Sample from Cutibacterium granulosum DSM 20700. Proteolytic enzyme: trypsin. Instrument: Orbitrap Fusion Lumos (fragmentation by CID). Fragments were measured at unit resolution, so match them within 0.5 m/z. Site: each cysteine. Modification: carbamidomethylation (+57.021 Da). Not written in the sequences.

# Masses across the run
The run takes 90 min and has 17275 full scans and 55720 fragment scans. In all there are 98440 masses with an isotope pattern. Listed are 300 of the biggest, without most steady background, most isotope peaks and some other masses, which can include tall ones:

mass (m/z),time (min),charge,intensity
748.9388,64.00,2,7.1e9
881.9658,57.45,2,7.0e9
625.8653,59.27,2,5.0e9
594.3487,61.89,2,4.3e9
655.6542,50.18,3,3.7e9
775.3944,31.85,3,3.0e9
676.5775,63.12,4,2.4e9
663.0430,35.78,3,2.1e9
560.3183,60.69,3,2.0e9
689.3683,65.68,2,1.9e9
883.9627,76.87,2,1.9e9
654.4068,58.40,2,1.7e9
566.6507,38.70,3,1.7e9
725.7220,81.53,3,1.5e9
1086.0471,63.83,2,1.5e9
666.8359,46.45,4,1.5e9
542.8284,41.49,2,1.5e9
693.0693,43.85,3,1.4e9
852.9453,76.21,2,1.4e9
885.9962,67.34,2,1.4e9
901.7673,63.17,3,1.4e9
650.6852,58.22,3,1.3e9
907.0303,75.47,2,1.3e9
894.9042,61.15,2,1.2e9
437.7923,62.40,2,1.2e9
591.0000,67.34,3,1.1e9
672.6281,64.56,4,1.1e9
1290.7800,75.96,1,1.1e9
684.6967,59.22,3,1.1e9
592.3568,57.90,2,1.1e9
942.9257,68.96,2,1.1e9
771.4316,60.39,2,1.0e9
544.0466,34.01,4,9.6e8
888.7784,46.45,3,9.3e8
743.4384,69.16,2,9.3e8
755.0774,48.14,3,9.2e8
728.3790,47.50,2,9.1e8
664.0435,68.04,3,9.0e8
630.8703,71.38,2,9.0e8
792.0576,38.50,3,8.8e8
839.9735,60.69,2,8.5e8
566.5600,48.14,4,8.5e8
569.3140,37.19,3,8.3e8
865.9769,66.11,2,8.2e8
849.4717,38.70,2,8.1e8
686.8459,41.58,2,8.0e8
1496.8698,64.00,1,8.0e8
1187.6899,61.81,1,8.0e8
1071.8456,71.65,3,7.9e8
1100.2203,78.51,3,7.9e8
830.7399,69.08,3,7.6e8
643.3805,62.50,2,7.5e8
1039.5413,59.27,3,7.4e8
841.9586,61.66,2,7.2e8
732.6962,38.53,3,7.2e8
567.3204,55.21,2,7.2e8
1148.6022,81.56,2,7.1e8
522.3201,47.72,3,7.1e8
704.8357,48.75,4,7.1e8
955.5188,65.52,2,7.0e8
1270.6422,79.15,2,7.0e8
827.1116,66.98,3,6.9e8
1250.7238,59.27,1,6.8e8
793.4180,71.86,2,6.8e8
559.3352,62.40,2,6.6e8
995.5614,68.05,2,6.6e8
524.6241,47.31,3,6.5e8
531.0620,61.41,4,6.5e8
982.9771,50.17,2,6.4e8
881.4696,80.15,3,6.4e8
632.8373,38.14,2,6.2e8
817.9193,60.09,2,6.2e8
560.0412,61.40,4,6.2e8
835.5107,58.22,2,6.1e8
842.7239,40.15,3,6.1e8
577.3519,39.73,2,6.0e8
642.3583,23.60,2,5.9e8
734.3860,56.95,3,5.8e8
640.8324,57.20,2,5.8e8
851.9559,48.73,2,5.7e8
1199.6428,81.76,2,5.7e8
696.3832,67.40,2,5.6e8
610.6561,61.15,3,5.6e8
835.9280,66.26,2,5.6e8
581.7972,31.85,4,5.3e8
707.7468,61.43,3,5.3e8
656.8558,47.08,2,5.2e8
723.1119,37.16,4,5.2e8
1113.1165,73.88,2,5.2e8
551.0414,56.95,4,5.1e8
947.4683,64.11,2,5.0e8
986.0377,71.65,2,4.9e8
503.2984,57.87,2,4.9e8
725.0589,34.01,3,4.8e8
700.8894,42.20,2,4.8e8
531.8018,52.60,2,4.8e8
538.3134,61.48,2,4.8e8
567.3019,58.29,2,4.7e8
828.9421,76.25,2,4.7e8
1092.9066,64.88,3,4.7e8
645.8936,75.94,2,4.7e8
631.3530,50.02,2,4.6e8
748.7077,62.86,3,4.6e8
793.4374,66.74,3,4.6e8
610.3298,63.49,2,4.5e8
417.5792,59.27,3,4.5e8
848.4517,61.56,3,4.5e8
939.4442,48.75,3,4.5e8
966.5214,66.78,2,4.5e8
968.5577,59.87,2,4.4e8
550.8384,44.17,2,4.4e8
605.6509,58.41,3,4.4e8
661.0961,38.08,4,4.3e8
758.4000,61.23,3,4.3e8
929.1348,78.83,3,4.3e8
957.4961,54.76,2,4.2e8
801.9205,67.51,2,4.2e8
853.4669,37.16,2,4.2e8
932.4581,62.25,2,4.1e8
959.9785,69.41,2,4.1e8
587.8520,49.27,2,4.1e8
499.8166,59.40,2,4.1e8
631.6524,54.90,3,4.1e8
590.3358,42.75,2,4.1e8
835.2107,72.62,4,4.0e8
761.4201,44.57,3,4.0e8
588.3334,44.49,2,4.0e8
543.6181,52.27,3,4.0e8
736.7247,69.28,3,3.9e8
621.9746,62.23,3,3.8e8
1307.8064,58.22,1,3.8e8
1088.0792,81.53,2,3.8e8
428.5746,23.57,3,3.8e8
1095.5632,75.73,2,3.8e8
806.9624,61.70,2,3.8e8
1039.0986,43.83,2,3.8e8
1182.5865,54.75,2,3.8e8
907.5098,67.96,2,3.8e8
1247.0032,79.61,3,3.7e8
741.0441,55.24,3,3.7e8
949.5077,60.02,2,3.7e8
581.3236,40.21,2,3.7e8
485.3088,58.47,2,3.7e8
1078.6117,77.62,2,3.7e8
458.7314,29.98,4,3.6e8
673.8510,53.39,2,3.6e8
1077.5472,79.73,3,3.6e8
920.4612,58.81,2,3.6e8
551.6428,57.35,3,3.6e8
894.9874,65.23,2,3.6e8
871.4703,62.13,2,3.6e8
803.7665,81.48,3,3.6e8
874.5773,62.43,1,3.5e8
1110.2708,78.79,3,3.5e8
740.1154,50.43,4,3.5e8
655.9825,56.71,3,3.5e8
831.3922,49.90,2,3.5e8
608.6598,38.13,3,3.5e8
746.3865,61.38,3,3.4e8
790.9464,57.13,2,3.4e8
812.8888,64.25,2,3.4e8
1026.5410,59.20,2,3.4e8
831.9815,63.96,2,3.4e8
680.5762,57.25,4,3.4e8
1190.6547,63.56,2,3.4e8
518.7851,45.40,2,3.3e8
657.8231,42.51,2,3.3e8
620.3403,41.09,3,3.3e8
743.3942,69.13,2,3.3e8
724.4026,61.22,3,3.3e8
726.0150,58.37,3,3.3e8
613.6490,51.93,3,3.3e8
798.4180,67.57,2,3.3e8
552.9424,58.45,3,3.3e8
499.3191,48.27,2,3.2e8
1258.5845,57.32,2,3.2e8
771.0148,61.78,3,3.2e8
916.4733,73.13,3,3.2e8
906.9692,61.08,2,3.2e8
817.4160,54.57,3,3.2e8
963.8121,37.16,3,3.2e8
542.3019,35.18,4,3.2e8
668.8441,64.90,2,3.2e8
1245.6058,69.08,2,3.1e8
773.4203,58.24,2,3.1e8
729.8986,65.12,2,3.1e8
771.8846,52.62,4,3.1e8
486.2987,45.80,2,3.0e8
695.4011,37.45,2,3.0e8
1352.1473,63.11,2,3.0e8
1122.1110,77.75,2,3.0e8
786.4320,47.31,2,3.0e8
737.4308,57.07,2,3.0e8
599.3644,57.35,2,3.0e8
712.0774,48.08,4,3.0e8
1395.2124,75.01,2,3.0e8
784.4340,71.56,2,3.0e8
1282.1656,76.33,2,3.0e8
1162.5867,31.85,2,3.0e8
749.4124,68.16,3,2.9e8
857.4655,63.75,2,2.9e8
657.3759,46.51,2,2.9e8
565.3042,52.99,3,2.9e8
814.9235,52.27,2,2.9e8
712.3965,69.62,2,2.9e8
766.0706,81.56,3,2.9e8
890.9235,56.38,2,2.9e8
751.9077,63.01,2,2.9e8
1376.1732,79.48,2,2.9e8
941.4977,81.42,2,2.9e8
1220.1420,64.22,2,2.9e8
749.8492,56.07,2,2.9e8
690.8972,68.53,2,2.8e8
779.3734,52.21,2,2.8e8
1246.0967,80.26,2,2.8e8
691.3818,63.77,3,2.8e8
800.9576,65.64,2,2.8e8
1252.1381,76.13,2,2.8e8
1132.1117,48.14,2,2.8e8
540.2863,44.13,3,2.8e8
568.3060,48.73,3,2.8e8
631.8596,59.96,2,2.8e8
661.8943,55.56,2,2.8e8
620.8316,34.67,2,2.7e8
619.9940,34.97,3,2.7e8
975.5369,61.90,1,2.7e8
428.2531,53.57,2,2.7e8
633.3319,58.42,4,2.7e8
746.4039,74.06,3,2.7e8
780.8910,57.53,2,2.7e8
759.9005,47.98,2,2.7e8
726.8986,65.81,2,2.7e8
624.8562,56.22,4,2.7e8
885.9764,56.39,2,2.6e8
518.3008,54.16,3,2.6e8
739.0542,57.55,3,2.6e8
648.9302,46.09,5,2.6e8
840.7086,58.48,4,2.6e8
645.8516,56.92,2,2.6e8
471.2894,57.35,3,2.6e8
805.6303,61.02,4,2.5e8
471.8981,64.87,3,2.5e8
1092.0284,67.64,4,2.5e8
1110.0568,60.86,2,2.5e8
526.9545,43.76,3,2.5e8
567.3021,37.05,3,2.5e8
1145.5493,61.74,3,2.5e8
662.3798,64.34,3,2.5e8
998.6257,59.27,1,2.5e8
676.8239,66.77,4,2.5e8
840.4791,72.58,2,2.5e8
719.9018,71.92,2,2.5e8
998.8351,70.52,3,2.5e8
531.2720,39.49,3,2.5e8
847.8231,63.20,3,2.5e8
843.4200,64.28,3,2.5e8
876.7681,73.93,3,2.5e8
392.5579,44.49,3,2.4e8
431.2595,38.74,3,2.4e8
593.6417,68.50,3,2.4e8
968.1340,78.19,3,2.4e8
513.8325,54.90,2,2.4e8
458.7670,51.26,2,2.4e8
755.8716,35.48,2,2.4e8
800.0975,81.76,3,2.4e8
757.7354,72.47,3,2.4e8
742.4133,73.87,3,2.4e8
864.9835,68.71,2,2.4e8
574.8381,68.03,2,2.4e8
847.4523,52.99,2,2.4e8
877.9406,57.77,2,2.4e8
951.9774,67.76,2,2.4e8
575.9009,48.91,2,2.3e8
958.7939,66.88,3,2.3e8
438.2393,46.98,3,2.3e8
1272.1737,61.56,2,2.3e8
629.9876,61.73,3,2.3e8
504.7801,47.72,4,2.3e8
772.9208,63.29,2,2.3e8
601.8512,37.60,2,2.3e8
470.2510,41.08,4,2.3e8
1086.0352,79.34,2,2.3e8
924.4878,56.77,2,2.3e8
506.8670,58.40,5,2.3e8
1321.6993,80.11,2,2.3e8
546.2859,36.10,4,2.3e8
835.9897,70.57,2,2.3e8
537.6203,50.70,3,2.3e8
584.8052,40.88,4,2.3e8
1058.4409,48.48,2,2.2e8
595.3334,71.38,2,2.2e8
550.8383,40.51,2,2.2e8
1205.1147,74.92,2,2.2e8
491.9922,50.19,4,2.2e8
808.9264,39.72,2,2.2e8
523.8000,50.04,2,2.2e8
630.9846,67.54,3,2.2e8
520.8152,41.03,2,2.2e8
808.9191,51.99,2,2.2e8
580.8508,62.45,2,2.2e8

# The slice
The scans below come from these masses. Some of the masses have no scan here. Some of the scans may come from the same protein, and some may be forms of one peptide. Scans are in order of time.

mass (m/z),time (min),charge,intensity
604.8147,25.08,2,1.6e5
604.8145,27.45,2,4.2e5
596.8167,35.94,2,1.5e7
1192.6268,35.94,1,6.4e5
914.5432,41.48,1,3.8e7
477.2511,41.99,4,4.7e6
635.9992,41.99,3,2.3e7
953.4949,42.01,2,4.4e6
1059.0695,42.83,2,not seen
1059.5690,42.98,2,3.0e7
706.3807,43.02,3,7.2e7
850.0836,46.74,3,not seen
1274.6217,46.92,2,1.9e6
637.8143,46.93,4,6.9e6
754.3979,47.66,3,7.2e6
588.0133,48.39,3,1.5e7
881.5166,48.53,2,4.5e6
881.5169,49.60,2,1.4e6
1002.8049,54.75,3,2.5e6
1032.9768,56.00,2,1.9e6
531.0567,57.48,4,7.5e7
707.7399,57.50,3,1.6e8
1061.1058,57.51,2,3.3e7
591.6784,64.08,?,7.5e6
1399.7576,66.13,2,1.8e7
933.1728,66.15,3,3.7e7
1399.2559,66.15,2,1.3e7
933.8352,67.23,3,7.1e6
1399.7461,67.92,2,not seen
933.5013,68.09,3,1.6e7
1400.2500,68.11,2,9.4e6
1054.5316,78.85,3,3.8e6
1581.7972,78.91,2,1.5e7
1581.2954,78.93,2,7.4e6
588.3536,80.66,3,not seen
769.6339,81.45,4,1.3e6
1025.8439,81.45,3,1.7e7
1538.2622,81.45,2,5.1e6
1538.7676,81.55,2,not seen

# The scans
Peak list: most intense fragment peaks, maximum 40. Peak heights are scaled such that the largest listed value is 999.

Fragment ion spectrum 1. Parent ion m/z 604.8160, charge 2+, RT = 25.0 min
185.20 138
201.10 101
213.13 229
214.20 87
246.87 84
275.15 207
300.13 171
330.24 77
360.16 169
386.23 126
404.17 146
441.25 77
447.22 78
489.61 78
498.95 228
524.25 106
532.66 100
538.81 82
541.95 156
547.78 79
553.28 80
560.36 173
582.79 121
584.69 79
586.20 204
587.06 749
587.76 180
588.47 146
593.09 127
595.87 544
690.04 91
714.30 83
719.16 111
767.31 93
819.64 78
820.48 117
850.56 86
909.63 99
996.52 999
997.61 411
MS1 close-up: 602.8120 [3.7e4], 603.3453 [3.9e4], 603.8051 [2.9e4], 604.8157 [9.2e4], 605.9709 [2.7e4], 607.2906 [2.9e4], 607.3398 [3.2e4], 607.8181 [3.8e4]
Labelled peaks: a2 185.20; y2-NH3 201.10; b2 213.13; b3 300.13; y4 360.16; y5 447.22; y10-H2O++ 489.61; y10++ 498.95; y6 560.36; prec-H2O++ 595.87; y9 909.63; y10 996.52; y10 M+1 997.61
Possible identities:
1. LVSDSM[Oxidation]ISAAAK (0.99)
Protein: Malolactic enzyme (L860_04915, A0A9X5R198)

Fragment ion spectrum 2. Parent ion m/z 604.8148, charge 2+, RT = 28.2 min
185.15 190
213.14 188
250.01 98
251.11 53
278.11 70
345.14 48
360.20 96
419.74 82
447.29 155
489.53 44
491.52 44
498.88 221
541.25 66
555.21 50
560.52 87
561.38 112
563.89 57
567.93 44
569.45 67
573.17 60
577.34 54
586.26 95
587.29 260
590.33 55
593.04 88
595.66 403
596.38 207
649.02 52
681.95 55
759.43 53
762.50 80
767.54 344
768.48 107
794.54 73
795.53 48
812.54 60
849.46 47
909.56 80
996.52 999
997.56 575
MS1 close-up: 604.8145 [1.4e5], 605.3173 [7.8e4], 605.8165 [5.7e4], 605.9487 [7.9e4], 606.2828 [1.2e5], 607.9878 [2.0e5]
Same precursor as scan 1, but 3 min later. The peaks in common include scan 1's b2, y4, y5, y6, y9, y10 and y10++.
Labelled peaks: a2 185.15; b2 213.14; y4 360.20; y5 447.29; y10++ 498.88; y6 560.52; prec-H2O++ 595.66; b7 762.50; y8 794.54; y8 M+1 795.53; b8 849.46; y9 909.56; y10 996.52; y10 M+1 997.56
Possible identities:
1. LVSDSM[Oxidation]ISAAAK (0.99)
Protein: Malolactic enzyme (L860_04915, A0A9X5R198)

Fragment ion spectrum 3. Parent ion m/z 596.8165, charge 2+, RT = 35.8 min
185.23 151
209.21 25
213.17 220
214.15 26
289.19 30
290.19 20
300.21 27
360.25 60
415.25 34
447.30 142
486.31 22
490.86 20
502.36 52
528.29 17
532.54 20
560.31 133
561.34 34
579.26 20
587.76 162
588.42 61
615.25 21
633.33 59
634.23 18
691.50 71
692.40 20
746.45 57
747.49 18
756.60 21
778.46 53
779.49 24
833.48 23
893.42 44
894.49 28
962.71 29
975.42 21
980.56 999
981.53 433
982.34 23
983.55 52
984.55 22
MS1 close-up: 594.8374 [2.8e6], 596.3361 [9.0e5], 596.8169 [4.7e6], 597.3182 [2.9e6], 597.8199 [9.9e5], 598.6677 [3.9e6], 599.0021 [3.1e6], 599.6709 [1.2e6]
Compared with scan 2, this peptide measures about 16.00 Da lighter. The peaks in common include scan 2's b2, y4, y5 and y6. Shifted by that mass: that scan's b7 to 746.45, b8 to 833.48, y8 to 778.46, y9 to 893.42, y10 to 980.56.
Labelled peaks: a2 185.23; b2 213.17; y3 289.19; b3 300.21; y4 360.25; b4 415.25; y5 447.30; y10++ 490.86; b5 502.36; y6 560.31; y6 M+1 561.34; prec-H2O++ 587.76; b6-H2O 615.25; b6 633.33; b6 M+1 634.23; y7 691.50; y7 M+1 692.40; b7 746.45; b7 M+1 747.49; y8 778.46; y8 M+1 779.49; b8 833.48; y9 893.42; y9 M+1 894.49; b10 975.42; y10 980.56; y10 M+1 981.53
Possible identities:
1. LVSDSMISAAAK (0.99)
Protein: Malolactic enzyme (L860_04915, A0A9X5R198)

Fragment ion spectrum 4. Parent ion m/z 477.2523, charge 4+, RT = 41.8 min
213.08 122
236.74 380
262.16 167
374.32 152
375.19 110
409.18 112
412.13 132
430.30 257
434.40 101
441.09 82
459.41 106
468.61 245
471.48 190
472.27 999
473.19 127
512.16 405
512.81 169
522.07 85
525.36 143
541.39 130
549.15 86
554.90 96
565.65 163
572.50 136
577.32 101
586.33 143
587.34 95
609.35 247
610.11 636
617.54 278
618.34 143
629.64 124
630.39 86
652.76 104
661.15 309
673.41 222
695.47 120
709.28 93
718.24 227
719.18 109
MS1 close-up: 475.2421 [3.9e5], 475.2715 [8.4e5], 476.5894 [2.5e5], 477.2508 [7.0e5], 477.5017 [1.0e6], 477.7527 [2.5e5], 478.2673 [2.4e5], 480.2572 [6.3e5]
Labelled peaks: y4++ 236.74; y2 262.16; y4 472.27; y4 M+1 473.19; b8++ 512.16; y5 586.33; b10++ 617.54; b11++ 661.15; y6 673.41
Possible identities:
1. HCDRPIIMPLSNPISR (0.90)
Protein: Malolactic enzyme (L860_04915, A0A9X5R198)

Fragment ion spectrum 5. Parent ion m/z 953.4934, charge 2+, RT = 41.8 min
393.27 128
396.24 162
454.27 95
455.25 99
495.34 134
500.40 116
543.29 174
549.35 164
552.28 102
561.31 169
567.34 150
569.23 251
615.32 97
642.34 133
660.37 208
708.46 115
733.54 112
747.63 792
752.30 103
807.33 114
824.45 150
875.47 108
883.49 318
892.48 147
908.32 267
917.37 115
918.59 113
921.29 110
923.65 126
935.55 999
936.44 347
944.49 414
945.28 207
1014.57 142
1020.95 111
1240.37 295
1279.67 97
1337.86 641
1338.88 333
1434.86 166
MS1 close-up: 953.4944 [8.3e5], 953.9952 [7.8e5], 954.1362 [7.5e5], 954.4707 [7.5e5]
Labelled peaks: y4-H2O 454.27; y4-NH3 455.25; b4-NH3 552.28; b4 569.23; y13++ 747.63; b7-NH3 875.47; y8 883.49; b7 892.48; prec-H2O++ 944.49; y9 1014.57; y12 1337.86; y12 M+1 1338.88; b12 1434.86
Possible identities:
1. HCDRPIIMPLSNPISR (0.90)
Protein: Malolactic enzyme (L860_04915, A0A9X5R198)

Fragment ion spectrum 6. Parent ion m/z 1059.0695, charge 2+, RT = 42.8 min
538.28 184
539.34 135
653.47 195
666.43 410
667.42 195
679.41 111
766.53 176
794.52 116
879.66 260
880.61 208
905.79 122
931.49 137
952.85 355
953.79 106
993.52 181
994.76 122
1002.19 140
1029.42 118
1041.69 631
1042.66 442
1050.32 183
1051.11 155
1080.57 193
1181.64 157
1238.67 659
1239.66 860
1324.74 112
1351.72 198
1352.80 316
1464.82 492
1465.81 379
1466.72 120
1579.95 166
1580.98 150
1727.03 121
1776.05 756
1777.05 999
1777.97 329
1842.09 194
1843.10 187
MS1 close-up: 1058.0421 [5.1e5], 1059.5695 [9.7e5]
Labelled peaks: y4 538.28; b6 653.47; y6 666.43; y6 M+1 667.42; b7 766.53; y7 794.52; b8 879.66; y18++ 952.85; y9 993.52; y19++ 1002.19; prec-H2O++ 1050.32; y10 1080.57; y11 1181.64; y12 1238.67; y13 1351.72; y14 1464.82; y14 M+1 1465.81; b16 1579.95; b16 M+1 1580.98; b17 1727.03; y17 1776.05; y17 M+1 1777.05; b18 1842.09; b18 M+1 1843.10
Possible identities:
1. NVKPTILIGTSAQQGAFDEK (0.99)
Protein: Malolactic enzyme (L860_04915, A0A9X5R198)

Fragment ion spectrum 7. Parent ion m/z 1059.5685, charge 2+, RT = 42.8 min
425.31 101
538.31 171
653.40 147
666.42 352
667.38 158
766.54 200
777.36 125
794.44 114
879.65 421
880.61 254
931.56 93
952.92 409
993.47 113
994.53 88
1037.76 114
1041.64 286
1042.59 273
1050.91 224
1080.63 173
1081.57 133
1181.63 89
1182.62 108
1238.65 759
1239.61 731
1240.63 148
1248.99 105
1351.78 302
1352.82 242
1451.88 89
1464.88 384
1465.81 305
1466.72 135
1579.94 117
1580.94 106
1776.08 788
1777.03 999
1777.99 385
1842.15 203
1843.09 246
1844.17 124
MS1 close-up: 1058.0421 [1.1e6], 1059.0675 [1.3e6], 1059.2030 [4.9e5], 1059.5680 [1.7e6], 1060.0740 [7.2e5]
Labelled peaks: y4 538.31; b6 653.40; y6 666.42; y6 M+1 667.38; b7 766.54; y7-NH3 777.36; y7 794.44; b8 879.65; b8 M+1 880.61; y18++ 952.92; y9 993.47; y9 M+1 994.53; b10 1037.76; prec-NH3++ 1050.91; y10 1080.63; y10 M+1 1081.57; y11 1181.63; y12 1238.65; y12 M+1 1239.61; y13 1351.78; y13 M+1 1352.82; b14 1451.88; y14 1464.88; y14 M+1 1465.81; b16 1579.94; b16 M+1 1580.94; y17 1776.08; y17 M+1 1777.03; b18 1842.15; b18 M+1 1843.09
Possible identities:
1. NVKPTILIGTSAQQGAFDEK via the M+1 peak (0.99)
Protein: Malolactic enzyme (L860_04915, A0A9X5R198)

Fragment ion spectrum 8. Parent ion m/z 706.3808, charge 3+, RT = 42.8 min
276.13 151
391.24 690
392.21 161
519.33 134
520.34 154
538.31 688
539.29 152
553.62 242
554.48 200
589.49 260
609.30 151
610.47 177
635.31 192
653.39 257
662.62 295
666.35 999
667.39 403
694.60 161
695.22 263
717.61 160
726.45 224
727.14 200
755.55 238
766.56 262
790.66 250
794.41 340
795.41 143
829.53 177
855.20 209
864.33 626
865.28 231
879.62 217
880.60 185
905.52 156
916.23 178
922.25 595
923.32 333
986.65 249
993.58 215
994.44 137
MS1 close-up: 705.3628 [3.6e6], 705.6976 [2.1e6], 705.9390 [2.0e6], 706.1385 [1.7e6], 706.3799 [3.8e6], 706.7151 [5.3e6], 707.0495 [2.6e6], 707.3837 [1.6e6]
The same neutral mass as scan 6, in a different charge state and at about the same time. Recurring here: that scan's b7, b8, y4, y6, y7 and y9.
Labelled peaks: y2 276.13; y3 391.24; y3 M+1 392.21; b10++ 519.33; y4-H2O 520.34; y4 538.31; y4 M+1 539.29; b12-H2O++ 589.49; y5 609.30; b6 or b13-H2O++ 653.39; b13++ 662.62; y6 666.35; y6 M+1 667.39; b14-H2O++ 717.61; b14++ 726.45; b7 766.56; b16++ 790.66; y7 794.41; y7 M+1 795.41; b17-H2O++ 855.20; b17++ 864.33; b8 879.62; y9 993.58; y9 M+1 994.44
Possible identities:
1. NVKPTILIGTSAQQGAFDEK (0.99)
Protein: Malolactic enzyme (L860_04915, A0A9X5R198)

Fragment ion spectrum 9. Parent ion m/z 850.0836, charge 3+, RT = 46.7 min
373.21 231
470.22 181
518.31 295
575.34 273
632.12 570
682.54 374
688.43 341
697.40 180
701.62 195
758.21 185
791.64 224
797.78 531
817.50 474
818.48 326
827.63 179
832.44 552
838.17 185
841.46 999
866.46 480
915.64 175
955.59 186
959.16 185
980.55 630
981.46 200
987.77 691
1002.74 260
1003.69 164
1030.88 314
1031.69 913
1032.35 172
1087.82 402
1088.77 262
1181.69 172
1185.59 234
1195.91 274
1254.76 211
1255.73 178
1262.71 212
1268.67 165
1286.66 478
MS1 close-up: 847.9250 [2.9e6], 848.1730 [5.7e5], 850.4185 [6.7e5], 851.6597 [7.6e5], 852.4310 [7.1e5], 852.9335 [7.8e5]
Labelled peaks: y3 373.21; b5-H2O or y4-H2O 470.22; y5 or b6 575.34; y11++ 632.12; y12++ 682.54; y6 688.43; y14++ or y21+++ 797.78; y7 817.50; b9 955.59; y16++ 959.16; y8 980.55; y8 M+1 981.46; y17++ or b18++ 987.77; b19++ or y18++ 1030.88; y19++ 1087.82; b11 1185.59; y21++ 1195.91; y11 1262.71; b12 1286.66
Possible identities:
1. SASELSGWHTETPGKYELSDVVR (0.99)
Protein: Malolactic enzyme (L860_04915, A0A9X5R198)

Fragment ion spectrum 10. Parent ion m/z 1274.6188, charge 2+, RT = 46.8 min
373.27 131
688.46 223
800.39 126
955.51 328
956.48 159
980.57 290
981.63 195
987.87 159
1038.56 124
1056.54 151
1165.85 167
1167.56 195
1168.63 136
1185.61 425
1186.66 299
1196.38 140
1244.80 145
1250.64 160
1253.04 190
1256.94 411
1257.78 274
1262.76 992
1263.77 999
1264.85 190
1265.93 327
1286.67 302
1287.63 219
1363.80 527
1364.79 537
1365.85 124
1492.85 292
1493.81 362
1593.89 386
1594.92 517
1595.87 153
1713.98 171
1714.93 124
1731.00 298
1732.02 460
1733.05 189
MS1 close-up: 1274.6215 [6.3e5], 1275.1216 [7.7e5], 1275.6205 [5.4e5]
Same neutral mass as scan 9, in a different charge state and at about the same time. Recurring here: that scan's b9, b11, b12, y3, y6, y8 and y11.
Labelled peaks: y3 373.27; y6 688.46; b8-H2O 800.39; b9 955.51; b9 M+1 956.48; y8 980.57; y8 M+1 981.63; y17++ or b18++ 987.87; b10-H2O 1038.56; b10 1056.54; y10 1165.85; b11-H2O 1167.56; b11-H2O M+1 1168.63; b11 1185.61; b11 M+1 1186.66; y11-H2O 1244.80; y11 1262.76; prec-H2O++ 1265.93; b12 1286.67; b12 M+1 1287.63; y12 1363.80; y12 M+1 1364.79; y13 1492.85; y14 1593.89; y15-NH3 or b16-H2O 1713.98; y15 1731.00; b16 1732.02; b16 M+1 1733.05
Possible identities:
1. SASELSGWHTETPGKYELSDVVR (0.99)
Protein: Malolactic enzyme (L860_04915, A0A9X5R198)

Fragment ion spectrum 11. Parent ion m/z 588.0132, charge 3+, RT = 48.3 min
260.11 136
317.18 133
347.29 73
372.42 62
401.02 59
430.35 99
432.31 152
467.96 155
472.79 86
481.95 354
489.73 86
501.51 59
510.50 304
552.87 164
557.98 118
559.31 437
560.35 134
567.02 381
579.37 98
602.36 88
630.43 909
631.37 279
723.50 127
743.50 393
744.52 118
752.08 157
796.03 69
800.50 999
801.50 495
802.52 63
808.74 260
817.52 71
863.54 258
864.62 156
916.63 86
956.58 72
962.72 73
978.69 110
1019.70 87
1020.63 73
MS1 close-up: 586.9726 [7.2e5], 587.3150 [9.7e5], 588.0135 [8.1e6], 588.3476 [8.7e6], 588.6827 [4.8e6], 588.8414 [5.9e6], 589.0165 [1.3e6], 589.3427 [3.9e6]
Labelled peaks: y2 260.11; y3 317.18; y7++ 372.42; y8++ 401.02; y4 430.35; b10++ 432.31; b11-H2O++ 472.79; b11++ 481.95; b12-H2O++ 501.51; b12++ 510.50; b13-H2O++ 557.98; y5 559.31; y5 M+1 560.35; b13++ 567.02; b14++ 602.36; y6 630.43; y6 M+1 631.37; b16++ 723.50; y7 743.50; y7 M+1 744.52; b17++ 752.08; y8 800.50; y8 M+1 801.50; b18++ 808.74; b10 863.54; b10 M+1 864.62; y10 956.58; b11 962.72; b12 1019.70
Possible identities:
1. IVVHGAGTAGVGIAELGIK (0.99)
Protein: Malolactic enzyme (L860_04915, A0A9X5R198)

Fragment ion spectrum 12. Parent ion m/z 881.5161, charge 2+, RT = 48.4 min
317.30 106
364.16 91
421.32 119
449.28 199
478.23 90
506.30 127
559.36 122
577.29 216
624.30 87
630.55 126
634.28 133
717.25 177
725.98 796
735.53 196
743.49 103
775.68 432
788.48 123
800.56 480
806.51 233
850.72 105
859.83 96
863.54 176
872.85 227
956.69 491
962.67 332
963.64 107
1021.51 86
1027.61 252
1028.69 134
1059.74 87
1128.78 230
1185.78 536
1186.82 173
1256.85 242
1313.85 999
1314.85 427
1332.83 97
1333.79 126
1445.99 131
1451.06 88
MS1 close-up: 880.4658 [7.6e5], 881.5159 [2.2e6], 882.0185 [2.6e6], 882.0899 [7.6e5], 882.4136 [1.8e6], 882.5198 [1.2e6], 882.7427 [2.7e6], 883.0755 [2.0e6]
Same neutral mass as scan 11, at another charge and at about the same time. The peaks in common include scan 11's b10, b11, y3, y6, y7, y8 and y10.
Labelled peaks: y3 317.30; a4 421.32; b4 449.28; b5 506.30; y5 or b6-H2O 559.36; b6 577.29; y6 630.55; y16++ 725.98; b8 735.53; y7 743.49; y17++ 775.68; b9-H2O 788.48; y8 800.56; b9 806.51; b10 863.54; prec-H2O++ 872.85; y10 956.69; b11 962.67; b11 M+1 963.64; y11 1027.61; y11 M+1 1028.69; y12 1128.78; y13 1185.78; y13 M+1 1186.82; y14 1256.85; y15 1313.85; y15 M+1 1314.85; b15 1332.83; b16 1445.99; y16 1451.06
Possible identities:
1. IVVHGAGTAGVGIAELGIK (0.99)
Protein: Malolactic enzyme (L860_04915, A0A9X5R198)

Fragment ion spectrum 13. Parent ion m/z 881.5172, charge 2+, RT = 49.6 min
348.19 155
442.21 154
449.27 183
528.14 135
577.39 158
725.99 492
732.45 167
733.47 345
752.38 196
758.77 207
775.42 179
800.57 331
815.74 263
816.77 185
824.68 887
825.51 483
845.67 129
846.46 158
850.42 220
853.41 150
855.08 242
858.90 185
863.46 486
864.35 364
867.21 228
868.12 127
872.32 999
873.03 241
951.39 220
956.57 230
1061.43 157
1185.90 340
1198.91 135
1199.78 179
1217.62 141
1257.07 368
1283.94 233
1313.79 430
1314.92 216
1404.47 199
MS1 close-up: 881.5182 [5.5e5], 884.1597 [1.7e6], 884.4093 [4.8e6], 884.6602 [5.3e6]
The same neutral mass as scan 11, in a different charge state. Shared peaks include scan 11's b10, y8 and y10.
Labelled peaks: b4 449.27; b6 577.39; y16++ 725.99; y17++ 775.42; y8 800.57; b10-H2O 845.67; b10 863.46; prec-H2O++ 872.32; y10 956.57; y13 1185.90; y14 1257.07; y15 1313.79; y15 M+1 1314.92
Possible identities:
1. IVVHGAGTAGVGIAELGIK (0.99)
Protein: Malolactic enzyme (L860_04915, A0A9X5R198)

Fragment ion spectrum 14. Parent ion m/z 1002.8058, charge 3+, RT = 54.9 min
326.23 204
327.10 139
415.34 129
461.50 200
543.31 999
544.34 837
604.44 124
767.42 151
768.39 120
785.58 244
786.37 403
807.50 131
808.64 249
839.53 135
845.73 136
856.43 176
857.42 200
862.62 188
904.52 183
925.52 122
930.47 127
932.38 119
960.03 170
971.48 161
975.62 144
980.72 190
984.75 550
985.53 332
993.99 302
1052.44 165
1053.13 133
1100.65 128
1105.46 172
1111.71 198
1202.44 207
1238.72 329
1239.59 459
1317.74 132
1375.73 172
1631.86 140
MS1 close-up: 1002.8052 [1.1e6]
Labelled peaks: y6 604.44; b7 786.37; b14-H2O++ 807.50; y15++ 845.73; b8-NH3 925.52; y10 1052.44; b9 1105.46; b10 or b20++ 1202.44; y11 1238.72; y12 1375.73; b14 1631.86
Possible identities:
1. FLTTAHDRYPNAMIHWEDFGAAN[Deamidated]ATR (0.55)
Protein: Malolactic enzyme (L860_04915, A0A9X5R198), if the peptide is right

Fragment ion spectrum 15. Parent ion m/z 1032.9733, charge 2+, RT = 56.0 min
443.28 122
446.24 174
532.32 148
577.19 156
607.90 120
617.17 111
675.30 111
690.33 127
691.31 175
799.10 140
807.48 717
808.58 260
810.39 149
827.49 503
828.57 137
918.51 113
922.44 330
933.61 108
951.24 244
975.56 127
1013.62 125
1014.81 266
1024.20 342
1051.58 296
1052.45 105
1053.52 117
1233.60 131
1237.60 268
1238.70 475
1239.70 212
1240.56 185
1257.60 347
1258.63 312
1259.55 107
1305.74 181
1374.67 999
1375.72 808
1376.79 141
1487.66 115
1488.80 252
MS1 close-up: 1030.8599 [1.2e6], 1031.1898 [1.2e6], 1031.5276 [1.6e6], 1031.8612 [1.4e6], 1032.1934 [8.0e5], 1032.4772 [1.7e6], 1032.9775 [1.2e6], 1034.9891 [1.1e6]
Labelled peaks: y4-H2O 443.28; b4 446.24; y5 532.32; b5 577.19; b6 690.33; y8 807.48; y8 M+1 808.58; b7-NH3 810.39; b7 827.49; b7 M+1 828.57; y9 922.44; y17++ 951.24; b8 1013.62; y10 1051.58; y10 M+1 1052.45; y11 1237.60; b10 1257.60; b10 M+1 1258.63; y12 1374.67; y12 M+1 1375.72; y13 1487.66
Possible identities:
1. YPNAMIHWEDFGAANATR via the M+1 peak (0.98)
Protein: Malolactic enzyme (L860_04915, A0A9X5R198)

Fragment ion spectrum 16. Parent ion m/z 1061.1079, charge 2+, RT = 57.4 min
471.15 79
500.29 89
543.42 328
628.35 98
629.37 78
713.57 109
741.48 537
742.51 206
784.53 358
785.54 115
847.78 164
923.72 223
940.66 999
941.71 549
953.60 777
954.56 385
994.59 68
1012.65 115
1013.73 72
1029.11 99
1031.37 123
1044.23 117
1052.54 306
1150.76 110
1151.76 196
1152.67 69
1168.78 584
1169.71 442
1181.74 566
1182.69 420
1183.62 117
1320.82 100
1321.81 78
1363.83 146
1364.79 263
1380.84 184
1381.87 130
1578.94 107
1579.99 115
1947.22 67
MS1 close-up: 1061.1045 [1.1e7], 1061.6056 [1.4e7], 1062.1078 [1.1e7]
Labelled peaks: y5 543.42; b6 628.35; a7 713.57; b7 741.48; b7 M+1 742.51; y15++ 847.78; y8-NH3 923.72; y8 940.66; y8 M+1 941.71; b9 953.60; b9 M+1 954.56; prec-H2O++ 1052.54; y10-H2O 1150.76; y10-NH3 1151.76; y10-NH3 M+1 1152.67; y10 1168.78; y10 M+1 1169.71; b11 1181.74; b11 M+1 1182.69; y12-NH3 1363.83; y12 1380.84; y12 M+1 1381.87; b14 1578.94; b14 M+1 1579.99; b18 1947.22
Possible identities:
1. KLGESLLPDIDQLRPISAR (0.90)
Protein: Malolactic enzyme (L860_04915, A0A9X5R198)

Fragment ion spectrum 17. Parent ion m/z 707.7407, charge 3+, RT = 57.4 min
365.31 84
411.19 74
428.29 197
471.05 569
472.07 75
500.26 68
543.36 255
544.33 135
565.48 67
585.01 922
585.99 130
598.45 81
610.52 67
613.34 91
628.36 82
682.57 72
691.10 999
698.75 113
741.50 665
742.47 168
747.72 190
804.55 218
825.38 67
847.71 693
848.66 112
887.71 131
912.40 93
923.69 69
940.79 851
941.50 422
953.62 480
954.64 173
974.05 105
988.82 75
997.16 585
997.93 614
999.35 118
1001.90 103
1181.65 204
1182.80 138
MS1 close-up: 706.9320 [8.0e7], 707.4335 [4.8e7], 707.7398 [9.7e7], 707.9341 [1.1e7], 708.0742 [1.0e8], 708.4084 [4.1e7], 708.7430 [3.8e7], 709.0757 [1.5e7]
Same neutral mass as scan 16, in a different charge state and at about the same time. The peaks in common include that scan's b6, b7, b9, b11, y5 and y15++.
Labelled peaks: b4-NH3 411.19; b4 428.29; y8++ 471.05; y5 543.36; y15+++ 565.48; y10++ 585.01; b6-H2O 610.52; b6 628.36; y12++ 691.10; b7 741.50; b7 M+1 742.47; y13++ 747.72; y15++ 847.71; y16++ 912.40; y8-NH3 923.69; y17++ 940.79; b9 953.62; b9 M+1 954.64; b18++ 974.05; y18++ 997.16; b11 1181.65; b11 M+1 1182.80
Possible identities:
1. KLGESLLPDIDQLRPISAR (0.99)
Protein: Malolactic enzyme (L860_04915, A0A9X5R198)

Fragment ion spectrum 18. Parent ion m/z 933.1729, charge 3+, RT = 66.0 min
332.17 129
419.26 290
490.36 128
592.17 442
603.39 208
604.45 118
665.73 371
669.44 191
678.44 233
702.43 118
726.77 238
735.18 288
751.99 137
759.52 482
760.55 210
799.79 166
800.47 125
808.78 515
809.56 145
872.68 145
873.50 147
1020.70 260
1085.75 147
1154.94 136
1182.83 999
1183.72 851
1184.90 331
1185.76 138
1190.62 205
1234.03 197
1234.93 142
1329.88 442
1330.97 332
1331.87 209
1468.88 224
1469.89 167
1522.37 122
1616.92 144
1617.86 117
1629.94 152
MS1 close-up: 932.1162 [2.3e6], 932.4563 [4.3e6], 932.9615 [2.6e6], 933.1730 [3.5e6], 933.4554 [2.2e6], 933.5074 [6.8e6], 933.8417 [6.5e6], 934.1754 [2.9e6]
Labelled peaks: y3 332.17; y4 419.26; y5 490.36; y13++ 592.17; y6 603.39; y14++ 665.73; b13++ 678.44; y7 702.43; b14++ 735.18; y8 759.52; y8 M+1 760.55; b15-H2O++ 799.79; b15++ 808.78; y9 872.68; y12 1085.75; b23++ 1154.94; y13 1182.83; y13 M+1 1183.72; b24++ 1190.62; b25++ 1234.03; y14 1329.88; y14 M+1 1330.97; b14 1468.88; b14 M+1 1469.89
Possible identities:
1. GTTYHIAQANNALIFPGVGLGVIASNAK (0.90)
Protein: Malolactic enzyme (L860_04915, A0A9X5R198)

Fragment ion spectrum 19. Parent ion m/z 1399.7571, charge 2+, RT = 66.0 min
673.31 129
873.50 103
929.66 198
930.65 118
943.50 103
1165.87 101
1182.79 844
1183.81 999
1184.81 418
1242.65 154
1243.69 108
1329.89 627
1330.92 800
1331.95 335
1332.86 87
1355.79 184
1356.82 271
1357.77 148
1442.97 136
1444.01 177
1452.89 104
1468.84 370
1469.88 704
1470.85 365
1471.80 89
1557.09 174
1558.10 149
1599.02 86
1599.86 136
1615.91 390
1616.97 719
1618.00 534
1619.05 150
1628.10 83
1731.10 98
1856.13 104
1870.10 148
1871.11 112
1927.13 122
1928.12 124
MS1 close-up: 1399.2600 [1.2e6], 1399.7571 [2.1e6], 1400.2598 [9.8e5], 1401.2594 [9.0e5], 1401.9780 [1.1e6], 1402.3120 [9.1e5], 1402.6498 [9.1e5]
Labelled peaks: b6 673.31; y10 929.66; y10 M+1 930.65; b9 943.50; y13-NH3 1165.87; y13 1182.79; b12 1243.69; y14 1329.89; b13 1356.82; b13 M+1 1357.77; y15 1442.97; b14-NH3 1452.89; b14 1469.88; b14 M+1 1470.85; b15-H2O 1599.02; b15-NH3 1599.86; b15 1616.97; b15 M+1 1618.00; y19 1856.13; b18 1870.10; b18 M+1 1871.11; b19 or y20 1927.13
Possible identities:
1. GTTYHIAQAN[Deamidated]NALIFPGVGLGVIASNAK (0.30)
2. GTTYHIAQANN[Deamidated]ALIFPGVGLGVIASNAK (0.30)
3. GTTYHIAQANNALIFPGVGLGVIASN[Deamidated]AK (0.25)
Protein: Malolactic enzyme (L860_04915, A0A9X5R198)

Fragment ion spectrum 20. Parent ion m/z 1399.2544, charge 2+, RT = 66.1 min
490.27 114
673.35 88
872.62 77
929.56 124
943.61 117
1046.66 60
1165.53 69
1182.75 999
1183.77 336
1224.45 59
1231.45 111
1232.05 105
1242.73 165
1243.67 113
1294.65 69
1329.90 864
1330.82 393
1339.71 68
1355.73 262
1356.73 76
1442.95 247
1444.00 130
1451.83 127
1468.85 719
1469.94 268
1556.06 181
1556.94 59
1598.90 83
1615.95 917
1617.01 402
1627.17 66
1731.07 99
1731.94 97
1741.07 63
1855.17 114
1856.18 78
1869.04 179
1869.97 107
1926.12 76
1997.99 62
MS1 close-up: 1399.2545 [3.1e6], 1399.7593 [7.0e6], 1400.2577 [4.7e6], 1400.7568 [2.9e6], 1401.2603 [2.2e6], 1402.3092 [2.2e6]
The same neutral mass as scan 18, in a different charge state and at about the same time. The peaks in common include that scan's b14, y5, y13 and y14.
Labelled peaks: y5 490.27; b6 673.35; y10 929.56; b9 943.61; y13 1182.75; y13 M+1 1183.77; b12 1242.73; b12 M+1 1243.67; y14 1329.90; y14 M+1 1330.82; b13 1355.73; b13 M+1 1356.73; y15 1442.95; y15 M+1 1444.00; b14-NH3 1451.83; b14 1468.85; b14 M+1 1469.94; y16 1556.06; y16 M+1 1556.94; b15-NH3 1598.90; b15 1615.95; b15 M+1 1617.01; y17 1627.17; y18 1741.07; y19 1855.17; y19 M+1 1856.18; b18 1869.04; b18 M+1 1869.97
Possible identities:
1. GTTYHIAQANNALIFPGVGLGVIASNAK (0.90)
Protein: Malolactic enzyme (L860_04915, A0A9X5R198)

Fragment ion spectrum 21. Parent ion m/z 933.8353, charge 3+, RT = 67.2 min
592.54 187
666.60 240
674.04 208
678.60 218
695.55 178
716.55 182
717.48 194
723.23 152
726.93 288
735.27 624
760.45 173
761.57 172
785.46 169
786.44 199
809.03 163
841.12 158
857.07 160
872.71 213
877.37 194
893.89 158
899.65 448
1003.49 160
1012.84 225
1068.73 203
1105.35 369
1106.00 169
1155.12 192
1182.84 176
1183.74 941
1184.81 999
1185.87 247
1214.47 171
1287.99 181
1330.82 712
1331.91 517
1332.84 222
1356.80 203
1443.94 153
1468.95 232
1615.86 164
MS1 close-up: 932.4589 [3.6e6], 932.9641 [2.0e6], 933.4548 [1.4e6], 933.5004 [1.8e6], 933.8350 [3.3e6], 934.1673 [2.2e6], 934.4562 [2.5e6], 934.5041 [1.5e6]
Labelled peaks: y13++ 592.54; b13++ 678.60; a7 716.55; b14++ 735.27; y8 760.45; b16++ 857.07; b8 872.71; y12-H2O 1068.73; b23++ 1155.12; y13 1183.74; y14 1330.82; y14 M+1 1331.91; y15 1443.94; b14 1468.95; b15 1615.86
Possible identities:
1. GTTYHIAQANNALIFPGVGLGVIASN[Deamidated]AK via the M+1 peak (0.65)
2. GTTYHIAQANN[Deamidated]ALIFPGVGLGVIASN[Deamidated]AK (0.05)
3. GTTYHIAQAN[Deamidated]NALIFPGVGLGVIASN[Deamidated]AK (0.05)
Protein: Malolactic enzyme (L860_04915, A0A9X5R198), if the peptide is right

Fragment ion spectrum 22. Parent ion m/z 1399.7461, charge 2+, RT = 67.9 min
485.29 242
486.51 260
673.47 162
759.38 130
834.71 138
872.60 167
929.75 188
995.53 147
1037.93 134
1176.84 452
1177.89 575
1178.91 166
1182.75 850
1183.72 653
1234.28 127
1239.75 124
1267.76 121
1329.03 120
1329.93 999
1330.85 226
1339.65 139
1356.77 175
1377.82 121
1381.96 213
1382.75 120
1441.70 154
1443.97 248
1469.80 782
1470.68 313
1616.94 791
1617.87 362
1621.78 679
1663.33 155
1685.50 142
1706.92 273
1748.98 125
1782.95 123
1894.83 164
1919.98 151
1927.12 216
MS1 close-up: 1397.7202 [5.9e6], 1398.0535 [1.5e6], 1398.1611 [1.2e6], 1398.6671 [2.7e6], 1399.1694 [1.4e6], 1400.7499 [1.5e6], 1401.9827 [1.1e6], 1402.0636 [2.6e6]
Labelled peaks: b6 673.47; y8 759.38; y9 or b8 872.60; y10 929.75; y13 1182.75; y13 M+1 1183.72; b25++ 1234.28; y14 1329.93; y14 M+1 1330.85; b13-NH3 1339.65; b13 1356.77; b14 1469.80; b14 M+1 1470.68; b15 1616.94; b15 M+1 1617.87; b19 or y20 1927.12
Possible identities:
1. GTTYHIAQANN[Deamidated]ALIFPGVGLGVIASNAK (0.35)
2. GTTYHIAQAN[Deamidated]NALIFPGVGLGVIASNAK (0.35)
3. GTTYHIAQ[Deamidated]ANNALIFPGVGLGVIASNAK (0.15)
Same sequence; the site is what is uncertain.
Protein: Malolactic enzyme (L860_04915, A0A9X5R198)

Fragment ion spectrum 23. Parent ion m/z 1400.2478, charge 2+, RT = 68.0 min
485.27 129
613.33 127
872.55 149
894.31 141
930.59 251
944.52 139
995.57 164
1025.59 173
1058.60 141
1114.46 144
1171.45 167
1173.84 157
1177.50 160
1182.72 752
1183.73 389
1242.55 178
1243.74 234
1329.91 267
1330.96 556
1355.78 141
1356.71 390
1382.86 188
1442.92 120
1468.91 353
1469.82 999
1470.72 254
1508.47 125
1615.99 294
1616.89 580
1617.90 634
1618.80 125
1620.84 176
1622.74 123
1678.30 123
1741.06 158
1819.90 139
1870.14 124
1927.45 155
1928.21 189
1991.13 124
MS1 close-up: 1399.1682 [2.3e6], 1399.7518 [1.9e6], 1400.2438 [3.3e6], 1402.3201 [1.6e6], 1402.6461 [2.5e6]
Labelled peaks: b8 or y9 872.55; b10 1058.60; y13 1182.72; y13 M+1 1183.73; b12 1243.74; y14 1329.91; b13 1356.71; y15 1442.92; b14 1469.82; b14 M+1 1470.72; b15 1616.89; b15 M+1 1617.90; y18 1741.06; b18 1870.14
Possible identities:
1. GTTYHIAQAN[Deamidated]NALIFPGVGLGVIASNAK via the M+1 peak (0.85)
Protein: Malolactic enzyme (L860_04915, A0A9X5R198)

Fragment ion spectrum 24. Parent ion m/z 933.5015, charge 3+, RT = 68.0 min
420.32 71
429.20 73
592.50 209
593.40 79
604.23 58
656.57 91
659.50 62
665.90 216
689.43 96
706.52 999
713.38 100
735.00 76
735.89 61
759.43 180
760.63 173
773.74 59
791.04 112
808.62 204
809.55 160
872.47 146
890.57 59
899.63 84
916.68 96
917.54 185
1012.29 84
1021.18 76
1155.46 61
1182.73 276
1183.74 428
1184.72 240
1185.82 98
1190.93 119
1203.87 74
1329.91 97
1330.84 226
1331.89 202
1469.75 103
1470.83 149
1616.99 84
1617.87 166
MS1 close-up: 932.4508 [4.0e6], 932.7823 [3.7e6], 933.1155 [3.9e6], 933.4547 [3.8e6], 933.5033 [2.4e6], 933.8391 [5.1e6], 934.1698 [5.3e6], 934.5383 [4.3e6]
Labelled peaks: y4 420.32; y13++ 592.50; y6 604.23; y14++ 665.90; y15-H2O++ 713.38; b14++ 735.00; b15++ 808.62; b8 872.47; y13 1183.74; y13 M+1 1184.72; y14 1330.84; y14 M+1 1331.89
Possible identities:
1. GTTYHIAQANNALIFPGVGLGVIASN[Deamidated]AK (0.50)
Protein: Malolactic enzyme (L860_04915, A0A9X5R198), if the peptide is right

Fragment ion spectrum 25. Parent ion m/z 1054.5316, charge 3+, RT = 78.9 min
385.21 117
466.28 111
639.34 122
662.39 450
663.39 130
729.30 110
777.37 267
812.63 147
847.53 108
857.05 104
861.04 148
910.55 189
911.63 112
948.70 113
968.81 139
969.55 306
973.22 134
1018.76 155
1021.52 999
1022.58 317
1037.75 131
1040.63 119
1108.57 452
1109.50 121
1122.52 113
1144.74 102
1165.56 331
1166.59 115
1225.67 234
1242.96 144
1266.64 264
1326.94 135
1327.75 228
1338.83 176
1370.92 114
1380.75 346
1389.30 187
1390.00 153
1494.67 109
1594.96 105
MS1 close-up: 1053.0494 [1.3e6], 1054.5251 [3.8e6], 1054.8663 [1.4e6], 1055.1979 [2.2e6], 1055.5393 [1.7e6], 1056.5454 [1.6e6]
Labelled peaks: b4 385.21; y3 466.28; y5 662.39; y5 M+1 663.39; y6 777.37; b17-H2O++ 847.53; b9 910.55; b9 M+1 911.63; b19++ 948.70; b21-H2O++ 1018.76; y8 1021.52; y8 M+1 1022.58; y9 1108.57; y9 M+1 1109.50; y10 1165.56; y10 M+1 1166.59; b11 1225.67; y11 1266.64; y26++ 1389.30; b29++ 1494.67
Possible identities:
1. AEAIPSDLIEWTGGSALIATGSPFDPVQYR (0.90)
Protein: Malolactic enzyme (L860_04915, A0A9X5R198)

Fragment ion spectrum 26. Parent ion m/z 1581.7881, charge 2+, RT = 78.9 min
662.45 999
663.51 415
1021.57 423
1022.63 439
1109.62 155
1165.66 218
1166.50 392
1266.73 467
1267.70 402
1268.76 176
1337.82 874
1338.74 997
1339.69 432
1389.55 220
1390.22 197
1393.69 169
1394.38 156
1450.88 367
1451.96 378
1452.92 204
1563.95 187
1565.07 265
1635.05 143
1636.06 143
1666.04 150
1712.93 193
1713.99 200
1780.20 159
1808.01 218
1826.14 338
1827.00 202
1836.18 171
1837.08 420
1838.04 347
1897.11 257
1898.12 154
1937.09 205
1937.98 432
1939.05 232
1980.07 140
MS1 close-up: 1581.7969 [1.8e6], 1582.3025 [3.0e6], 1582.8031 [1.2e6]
Labelled peaks: none made
Possible identities: not identified

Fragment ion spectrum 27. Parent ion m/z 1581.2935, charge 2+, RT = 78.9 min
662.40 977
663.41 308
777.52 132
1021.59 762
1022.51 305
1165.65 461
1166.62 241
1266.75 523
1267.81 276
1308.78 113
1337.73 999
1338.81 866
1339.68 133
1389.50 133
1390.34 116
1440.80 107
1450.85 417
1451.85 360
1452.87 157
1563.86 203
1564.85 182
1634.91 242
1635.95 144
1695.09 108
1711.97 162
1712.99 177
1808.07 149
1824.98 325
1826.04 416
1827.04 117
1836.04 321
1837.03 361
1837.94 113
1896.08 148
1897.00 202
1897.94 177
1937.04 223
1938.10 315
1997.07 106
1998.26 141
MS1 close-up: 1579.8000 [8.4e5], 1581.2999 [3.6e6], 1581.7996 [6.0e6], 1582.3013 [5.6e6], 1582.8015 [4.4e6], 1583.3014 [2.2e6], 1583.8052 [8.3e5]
Same neutral mass as scan 25, in a different charge state and at about the same time. The peaks in common include scan 25's y5, y6, y8, y10, y11 and y26++.
Labelled peaks: y5 662.40; y5 M+1 663.41; y6 777.52; y8 1021.59; y8 M+1 1022.51; y10 1165.65; y10 M+1 1166.62; y11 1266.75; y11 M+1 1267.81; b12-H2O 1308.78; y12 1337.73; y12 M+1 1338.81; y26++ 1389.50; b14 1440.80; y13 1450.85; y13 M+1 1451.85; y14 1563.86; y14 M+1 1564.85; y15 1634.91; y15 M+1 1635.95; b17 1711.97; b17 M+1 1712.99; b18 1824.98; b18 M+1 1826.04; y18 1836.04; y18 M+1 1837.03; b19 1896.08; b19 M+1 1897.00; y19 1937.04; y19 M+1 1938.10; b20 1997.07; b20 M+1 1998.26
Possible identities:
1. AEAIPSDLIEWTGGSALIATGSPFDPVQYR (0.90)
Protein: Malolactic enzyme (L860_04915, A0A9X5R198)

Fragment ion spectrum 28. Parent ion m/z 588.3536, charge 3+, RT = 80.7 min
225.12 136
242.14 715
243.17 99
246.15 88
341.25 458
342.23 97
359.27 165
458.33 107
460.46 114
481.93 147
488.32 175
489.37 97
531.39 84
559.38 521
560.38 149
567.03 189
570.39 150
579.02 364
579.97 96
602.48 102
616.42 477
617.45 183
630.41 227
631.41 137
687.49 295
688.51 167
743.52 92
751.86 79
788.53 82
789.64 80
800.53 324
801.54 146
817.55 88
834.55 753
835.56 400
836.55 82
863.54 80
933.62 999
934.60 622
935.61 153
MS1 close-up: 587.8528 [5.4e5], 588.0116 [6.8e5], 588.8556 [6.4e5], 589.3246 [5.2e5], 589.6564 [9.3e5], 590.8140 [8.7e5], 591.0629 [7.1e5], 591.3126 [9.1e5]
Labelled peaks: b4++ 225.12; y2-H2O 242.14; b11++ 481.93; b5-H2O 488.32; y5 559.38; y5 M+1 560.38; b13++ 567.03; b14++ 602.48; b7-H2O 616.42; b7-H2O M+1 617.45; y6 630.41; y7 743.52; b17++ 751.86; y8 800.53; y8 M+1 801.54; b10 863.54
Possible identities:
1. IVVHGAGTAGVGIAELGIK via the M+1 peak (0.80)
Protein: Malolactic enzyme (L860_04915, A0A9X5R198), if the peptide is right

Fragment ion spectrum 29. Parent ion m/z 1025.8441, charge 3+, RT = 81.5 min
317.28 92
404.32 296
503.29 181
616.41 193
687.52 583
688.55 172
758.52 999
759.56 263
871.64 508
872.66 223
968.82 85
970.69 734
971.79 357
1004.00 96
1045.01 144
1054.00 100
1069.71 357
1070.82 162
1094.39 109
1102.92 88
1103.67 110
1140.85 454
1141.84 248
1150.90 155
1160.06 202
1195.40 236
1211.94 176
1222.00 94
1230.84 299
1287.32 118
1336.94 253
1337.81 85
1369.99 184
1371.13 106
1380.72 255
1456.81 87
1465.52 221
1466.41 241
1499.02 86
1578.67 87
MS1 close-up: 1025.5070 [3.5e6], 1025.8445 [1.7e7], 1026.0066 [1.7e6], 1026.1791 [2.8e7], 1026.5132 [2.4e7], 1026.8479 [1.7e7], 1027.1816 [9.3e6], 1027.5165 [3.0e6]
Labelled peaks: y3 317.28; y4 404.32; y5 503.29; y6 616.41; y7 687.52; y7 M+1 688.55; y8 758.52; y8 M+1 759.56; y9 871.64; y9 M+1 872.66; b16++ 968.82; y10 970.69; y10 M+1 971.79; b17++ 1004.00; y11 1069.71; y11 M+1 1070.82; y12 1140.85; y12 M+1 1141.84; b21++ 1195.40; y13 1211.94; b22++ 1230.84; b23++ 1287.32; b24++ 1336.94; y15 1369.99; y15 M+1 1371.13; b11 or b27++ 1465.52; b12 1578.67
Possible identities:
1. YRDDYCTFNDDIQGTAAVVLAALVSAVK (0.99)
Protein: Malolactic enzyme (L860_04915, A0A9X5R198)

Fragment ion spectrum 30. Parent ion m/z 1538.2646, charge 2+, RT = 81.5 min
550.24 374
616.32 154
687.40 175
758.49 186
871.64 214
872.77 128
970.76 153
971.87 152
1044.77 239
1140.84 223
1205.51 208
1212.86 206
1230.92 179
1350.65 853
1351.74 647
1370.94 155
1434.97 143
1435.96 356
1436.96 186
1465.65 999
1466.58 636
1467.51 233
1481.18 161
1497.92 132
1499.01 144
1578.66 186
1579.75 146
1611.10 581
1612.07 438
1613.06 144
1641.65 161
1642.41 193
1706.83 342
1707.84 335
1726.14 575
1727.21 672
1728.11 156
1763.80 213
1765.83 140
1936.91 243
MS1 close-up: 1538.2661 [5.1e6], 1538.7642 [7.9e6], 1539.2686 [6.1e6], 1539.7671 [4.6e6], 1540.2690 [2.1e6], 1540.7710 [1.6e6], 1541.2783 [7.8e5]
Same neutral mass as scan 29, in a different charge state and at about the same time. Shared peaks include that scan's b12, b22++, y6, y7, y8, y9, y10 and y12.
Labelled peaks: b4 550.24; y6 616.32; y7 687.40; y8 758.49; y9 871.64; y9 M+1 872.77; y10 970.76; y12 1140.84; b22++ 1230.92; b10 1350.65; b10 M+1 1351.74; b11 1465.65; b11 M+1 1466.58; y16 1497.92; y16 M+1 1499.01; b12 1578.66; b12 M+1 1579.75; y17 1611.10; y17 M+1 1612.07; b13 1706.83; b13 M+1 1707.84; y18 1726.14; y18 M+1 1727.21; b14 1763.80
Possible identities:
1. YRDDYCTFNDDIQGTAAVVLAALVSAVK (0.90)
Protein: Malolactic enzyme (L860_04915, A0A9X5R198)

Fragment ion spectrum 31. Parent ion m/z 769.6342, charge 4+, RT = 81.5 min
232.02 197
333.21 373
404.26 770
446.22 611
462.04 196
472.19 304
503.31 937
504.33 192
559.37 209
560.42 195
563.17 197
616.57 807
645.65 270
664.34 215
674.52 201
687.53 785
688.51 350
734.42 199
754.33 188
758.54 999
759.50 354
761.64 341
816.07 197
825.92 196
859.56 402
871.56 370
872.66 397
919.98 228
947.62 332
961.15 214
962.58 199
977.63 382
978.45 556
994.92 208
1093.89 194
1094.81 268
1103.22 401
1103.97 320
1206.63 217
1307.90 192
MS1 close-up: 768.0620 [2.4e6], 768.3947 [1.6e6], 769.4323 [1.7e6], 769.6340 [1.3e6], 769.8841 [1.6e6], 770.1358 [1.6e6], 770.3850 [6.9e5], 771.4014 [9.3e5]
Same neutral mass as scan 29, in a different charge state and at about the same time. The peaks in common include that scan's y4, y5, y6, y7, y8 and y9.
Labelled peaks: y4 404.26; y5 503.31; y5 M+1 504.33; y6 616.57; y7 687.53; y7 M+1 688.51; y8 758.54; y8 M+1 759.50; y9 871.56; y20++ 978.45; b17-H2O++ 994.92; b19++ 1103.22
Possible identities:
1. YRDDYCTFNDDIQGTAAVVLAALVSAVK (0.90)
Protein: Malolactic enzyme (L860_04915, A0A9X5R198)

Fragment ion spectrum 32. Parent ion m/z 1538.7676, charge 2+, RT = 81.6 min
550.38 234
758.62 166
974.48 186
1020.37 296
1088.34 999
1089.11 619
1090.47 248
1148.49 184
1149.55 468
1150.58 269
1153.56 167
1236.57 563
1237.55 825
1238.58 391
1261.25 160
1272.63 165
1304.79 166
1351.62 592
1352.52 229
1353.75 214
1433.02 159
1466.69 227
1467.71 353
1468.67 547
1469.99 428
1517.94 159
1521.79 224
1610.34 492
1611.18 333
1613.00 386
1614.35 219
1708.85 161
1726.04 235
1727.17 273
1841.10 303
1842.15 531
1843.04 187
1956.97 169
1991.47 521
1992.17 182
Relative to scan 30, the neutral mass is about 1.01 Da heavier. Recurring here: that scan's b4, y8 and y18.
Labelled peaks: b4 550.38; y8 758.62; b7 974.48; b9 1236.57; b10 1351.62; b10 M+1 1352.52; b11 1466.69; y18 1726.04; y18 M+1 1727.17; y19 1841.10
Possible identities:
1. YRDDYCTFN[Deamidated]DDIQGTAAVVLAALVSAVK (0.50)
Protein: Malolactic enzyme (L860_04915, A0A9X5R198), if the peptide is right

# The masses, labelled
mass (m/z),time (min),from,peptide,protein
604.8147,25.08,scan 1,LVSDSM[Oxidation]ISAAAK,Malolactic enzyme (A0A9X5R198)
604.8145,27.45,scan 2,LVSDSM[Oxidation]ISAAAK,Malolactic enzyme (A0A9X5R198)
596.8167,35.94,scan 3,LVSDSMISAAAK,Malolactic enzyme (A0A9X5R198)
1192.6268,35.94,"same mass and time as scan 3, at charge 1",LVSDSMISAAAK,Malolactic enzyme (A0A9X5R198)
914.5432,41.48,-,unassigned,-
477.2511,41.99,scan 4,HCDRPIIMPLSNPISR,Malolactic enzyme (A0A9X5R198)
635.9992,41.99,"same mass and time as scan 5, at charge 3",HCDRPIIMPLSNPISR,Malolactic enzyme (A0A9X5R198)
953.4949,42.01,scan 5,HCDRPIIMPLSNPISR,Malolactic enzyme (A0A9X5R198)
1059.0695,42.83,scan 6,NVKPTILIGTSAQQGAFDEK,Malolactic enzyme (A0A9X5R198)
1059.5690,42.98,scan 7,NVKPTILIGTSAQQGAFDEK via the M+1 peak,Malolactic enzyme (A0A9X5R198)
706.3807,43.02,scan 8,NVKPTILIGTSAQQGAFDEK,Malolactic enzyme (A0A9X5R198)
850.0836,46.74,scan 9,SASELSGWHTETPGKYELSDVVR,Malolactic enzyme (A0A9X5R198)
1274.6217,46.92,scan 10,SASELSGWHTETPGKYELSDVVR,Malolactic enzyme (A0A9X5R198)
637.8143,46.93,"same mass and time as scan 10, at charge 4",SASELSGWHTETPGKYELSDVVR,Malolactic enzyme (A0A9X5R198)
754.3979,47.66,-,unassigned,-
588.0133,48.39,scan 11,IVVHGAGTAGVGIAELGIK,Malolactic enzyme (A0A9X5R198)
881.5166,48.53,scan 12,IVVHGAGTAGVGIAELGIK,Malolactic enzyme (A0A9X5R198)
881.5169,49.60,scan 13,IVVHGAGTAGVGIAELGIK,Malolactic enzyme (A0A9X5R198)
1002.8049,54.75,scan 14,FLTTAHDRYPNAMIHWEDFGAAN[Deamidated]ATR (uncertain),"Malolactic enzyme (A0A9X5R198), if the peptide is right"
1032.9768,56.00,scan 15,YPNAMIHWEDFGAANATR via the M+1 peak,Malolactic enzyme (A0A9X5R198)
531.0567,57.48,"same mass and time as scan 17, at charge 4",KLGESLLPDIDQLRPISAR,Malolactic enzyme (A0A9X5R198)
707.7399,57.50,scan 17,KLGESLLPDIDQLRPISAR,Malolactic enzyme (A0A9X5R198)
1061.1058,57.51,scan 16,KLGESLLPDIDQLRPISAR,Malolactic enzyme (A0A9X5R198)
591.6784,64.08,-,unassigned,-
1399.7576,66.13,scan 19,GTTYHIAQAN[Deamidated]NALIFPGVGLGVIASNAK (uncertain),Malolactic enzyme (A0A9X5R198)
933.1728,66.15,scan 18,GTTYHIAQANNALIFPGVGLGVIASNAK,Malolactic enzyme (A0A9X5R198)
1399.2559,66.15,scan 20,GTTYHIAQANNALIFPGVGLGVIASNAK,Malolactic enzyme (A0A9X5R198)
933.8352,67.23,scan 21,GTTYHIAQANNALIFPGVGLGVIASN[Deamidated]AK via the M+1 peak (uncertain),"Malolactic enzyme (A0A9X5R198), if the peptide is right"
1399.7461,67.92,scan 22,GTTYHIAQANN[Deamidated]ALIFPGVGLGVIASNAK (site uncertain),Malolactic enzyme (A0A9X5R198)
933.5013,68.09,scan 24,GTTYHIAQANNALIFPGVGLGVIASN[Deamidated]AK (only a guess),"Malolactic enzyme (A0A9X5R198), if the peptide is right"
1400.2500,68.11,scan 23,GTTYHIAQAN[Deamidated]NALIFPGVGLGVIASNAK via the M+1 peak,Malolactic enzyme (A0A9X5R198)
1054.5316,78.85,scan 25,AEAIPSDLIEWTGGSALIATGSPFDPVQYR,Malolactic enzyme (A0A9X5R198)
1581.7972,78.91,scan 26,unassigned,-
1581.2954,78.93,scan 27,AEAIPSDLIEWTGGSALIATGSPFDPVQYR,Malolactic enzyme (A0A9X5R198)
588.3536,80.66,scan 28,IVVHGAGTAGVGIAELGIK via the M+1 peak (uncertain),"Malolactic enzyme (A0A9X5R198), if the peptide is right"
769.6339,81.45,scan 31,YRDDYCTFNDDIQGTAAVVLAALVSAVK,Malolactic enzyme (A0A9X5R198)
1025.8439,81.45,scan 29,YRDDYCTFNDDIQGTAAVVLAALVSAVK,Malolactic enzyme (A0A9X5R198)
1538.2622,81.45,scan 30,YRDDYCTFNDDIQGTAAVVLAALVSAVK,Malolactic enzyme (A0A9X5R198)
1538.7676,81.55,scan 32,YRDDYCTFN[Deamidated]DDIQGTAAVVLAALVSAVK (uncertain),"Malolactic enzyme (A0A9X5R198), if the peptide is right"

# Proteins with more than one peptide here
- Scans 1, 2, 3, 4, 5, 6, 7, 8, 9, 10, 11, 12, 13, 15, 16, 17, 18, 19, 20, 22, 23, 25, 27, 29, 30 and 31: 10 peptides of Malolactic enzyme (L860_04915, A0A9X5R198). These scans cover residues 245-262, 267-294, 305-323, 364-406, 414-499 and 509-527 of its 568 residues. Scans 14, 21, 24, 28 and 32 may belong here too.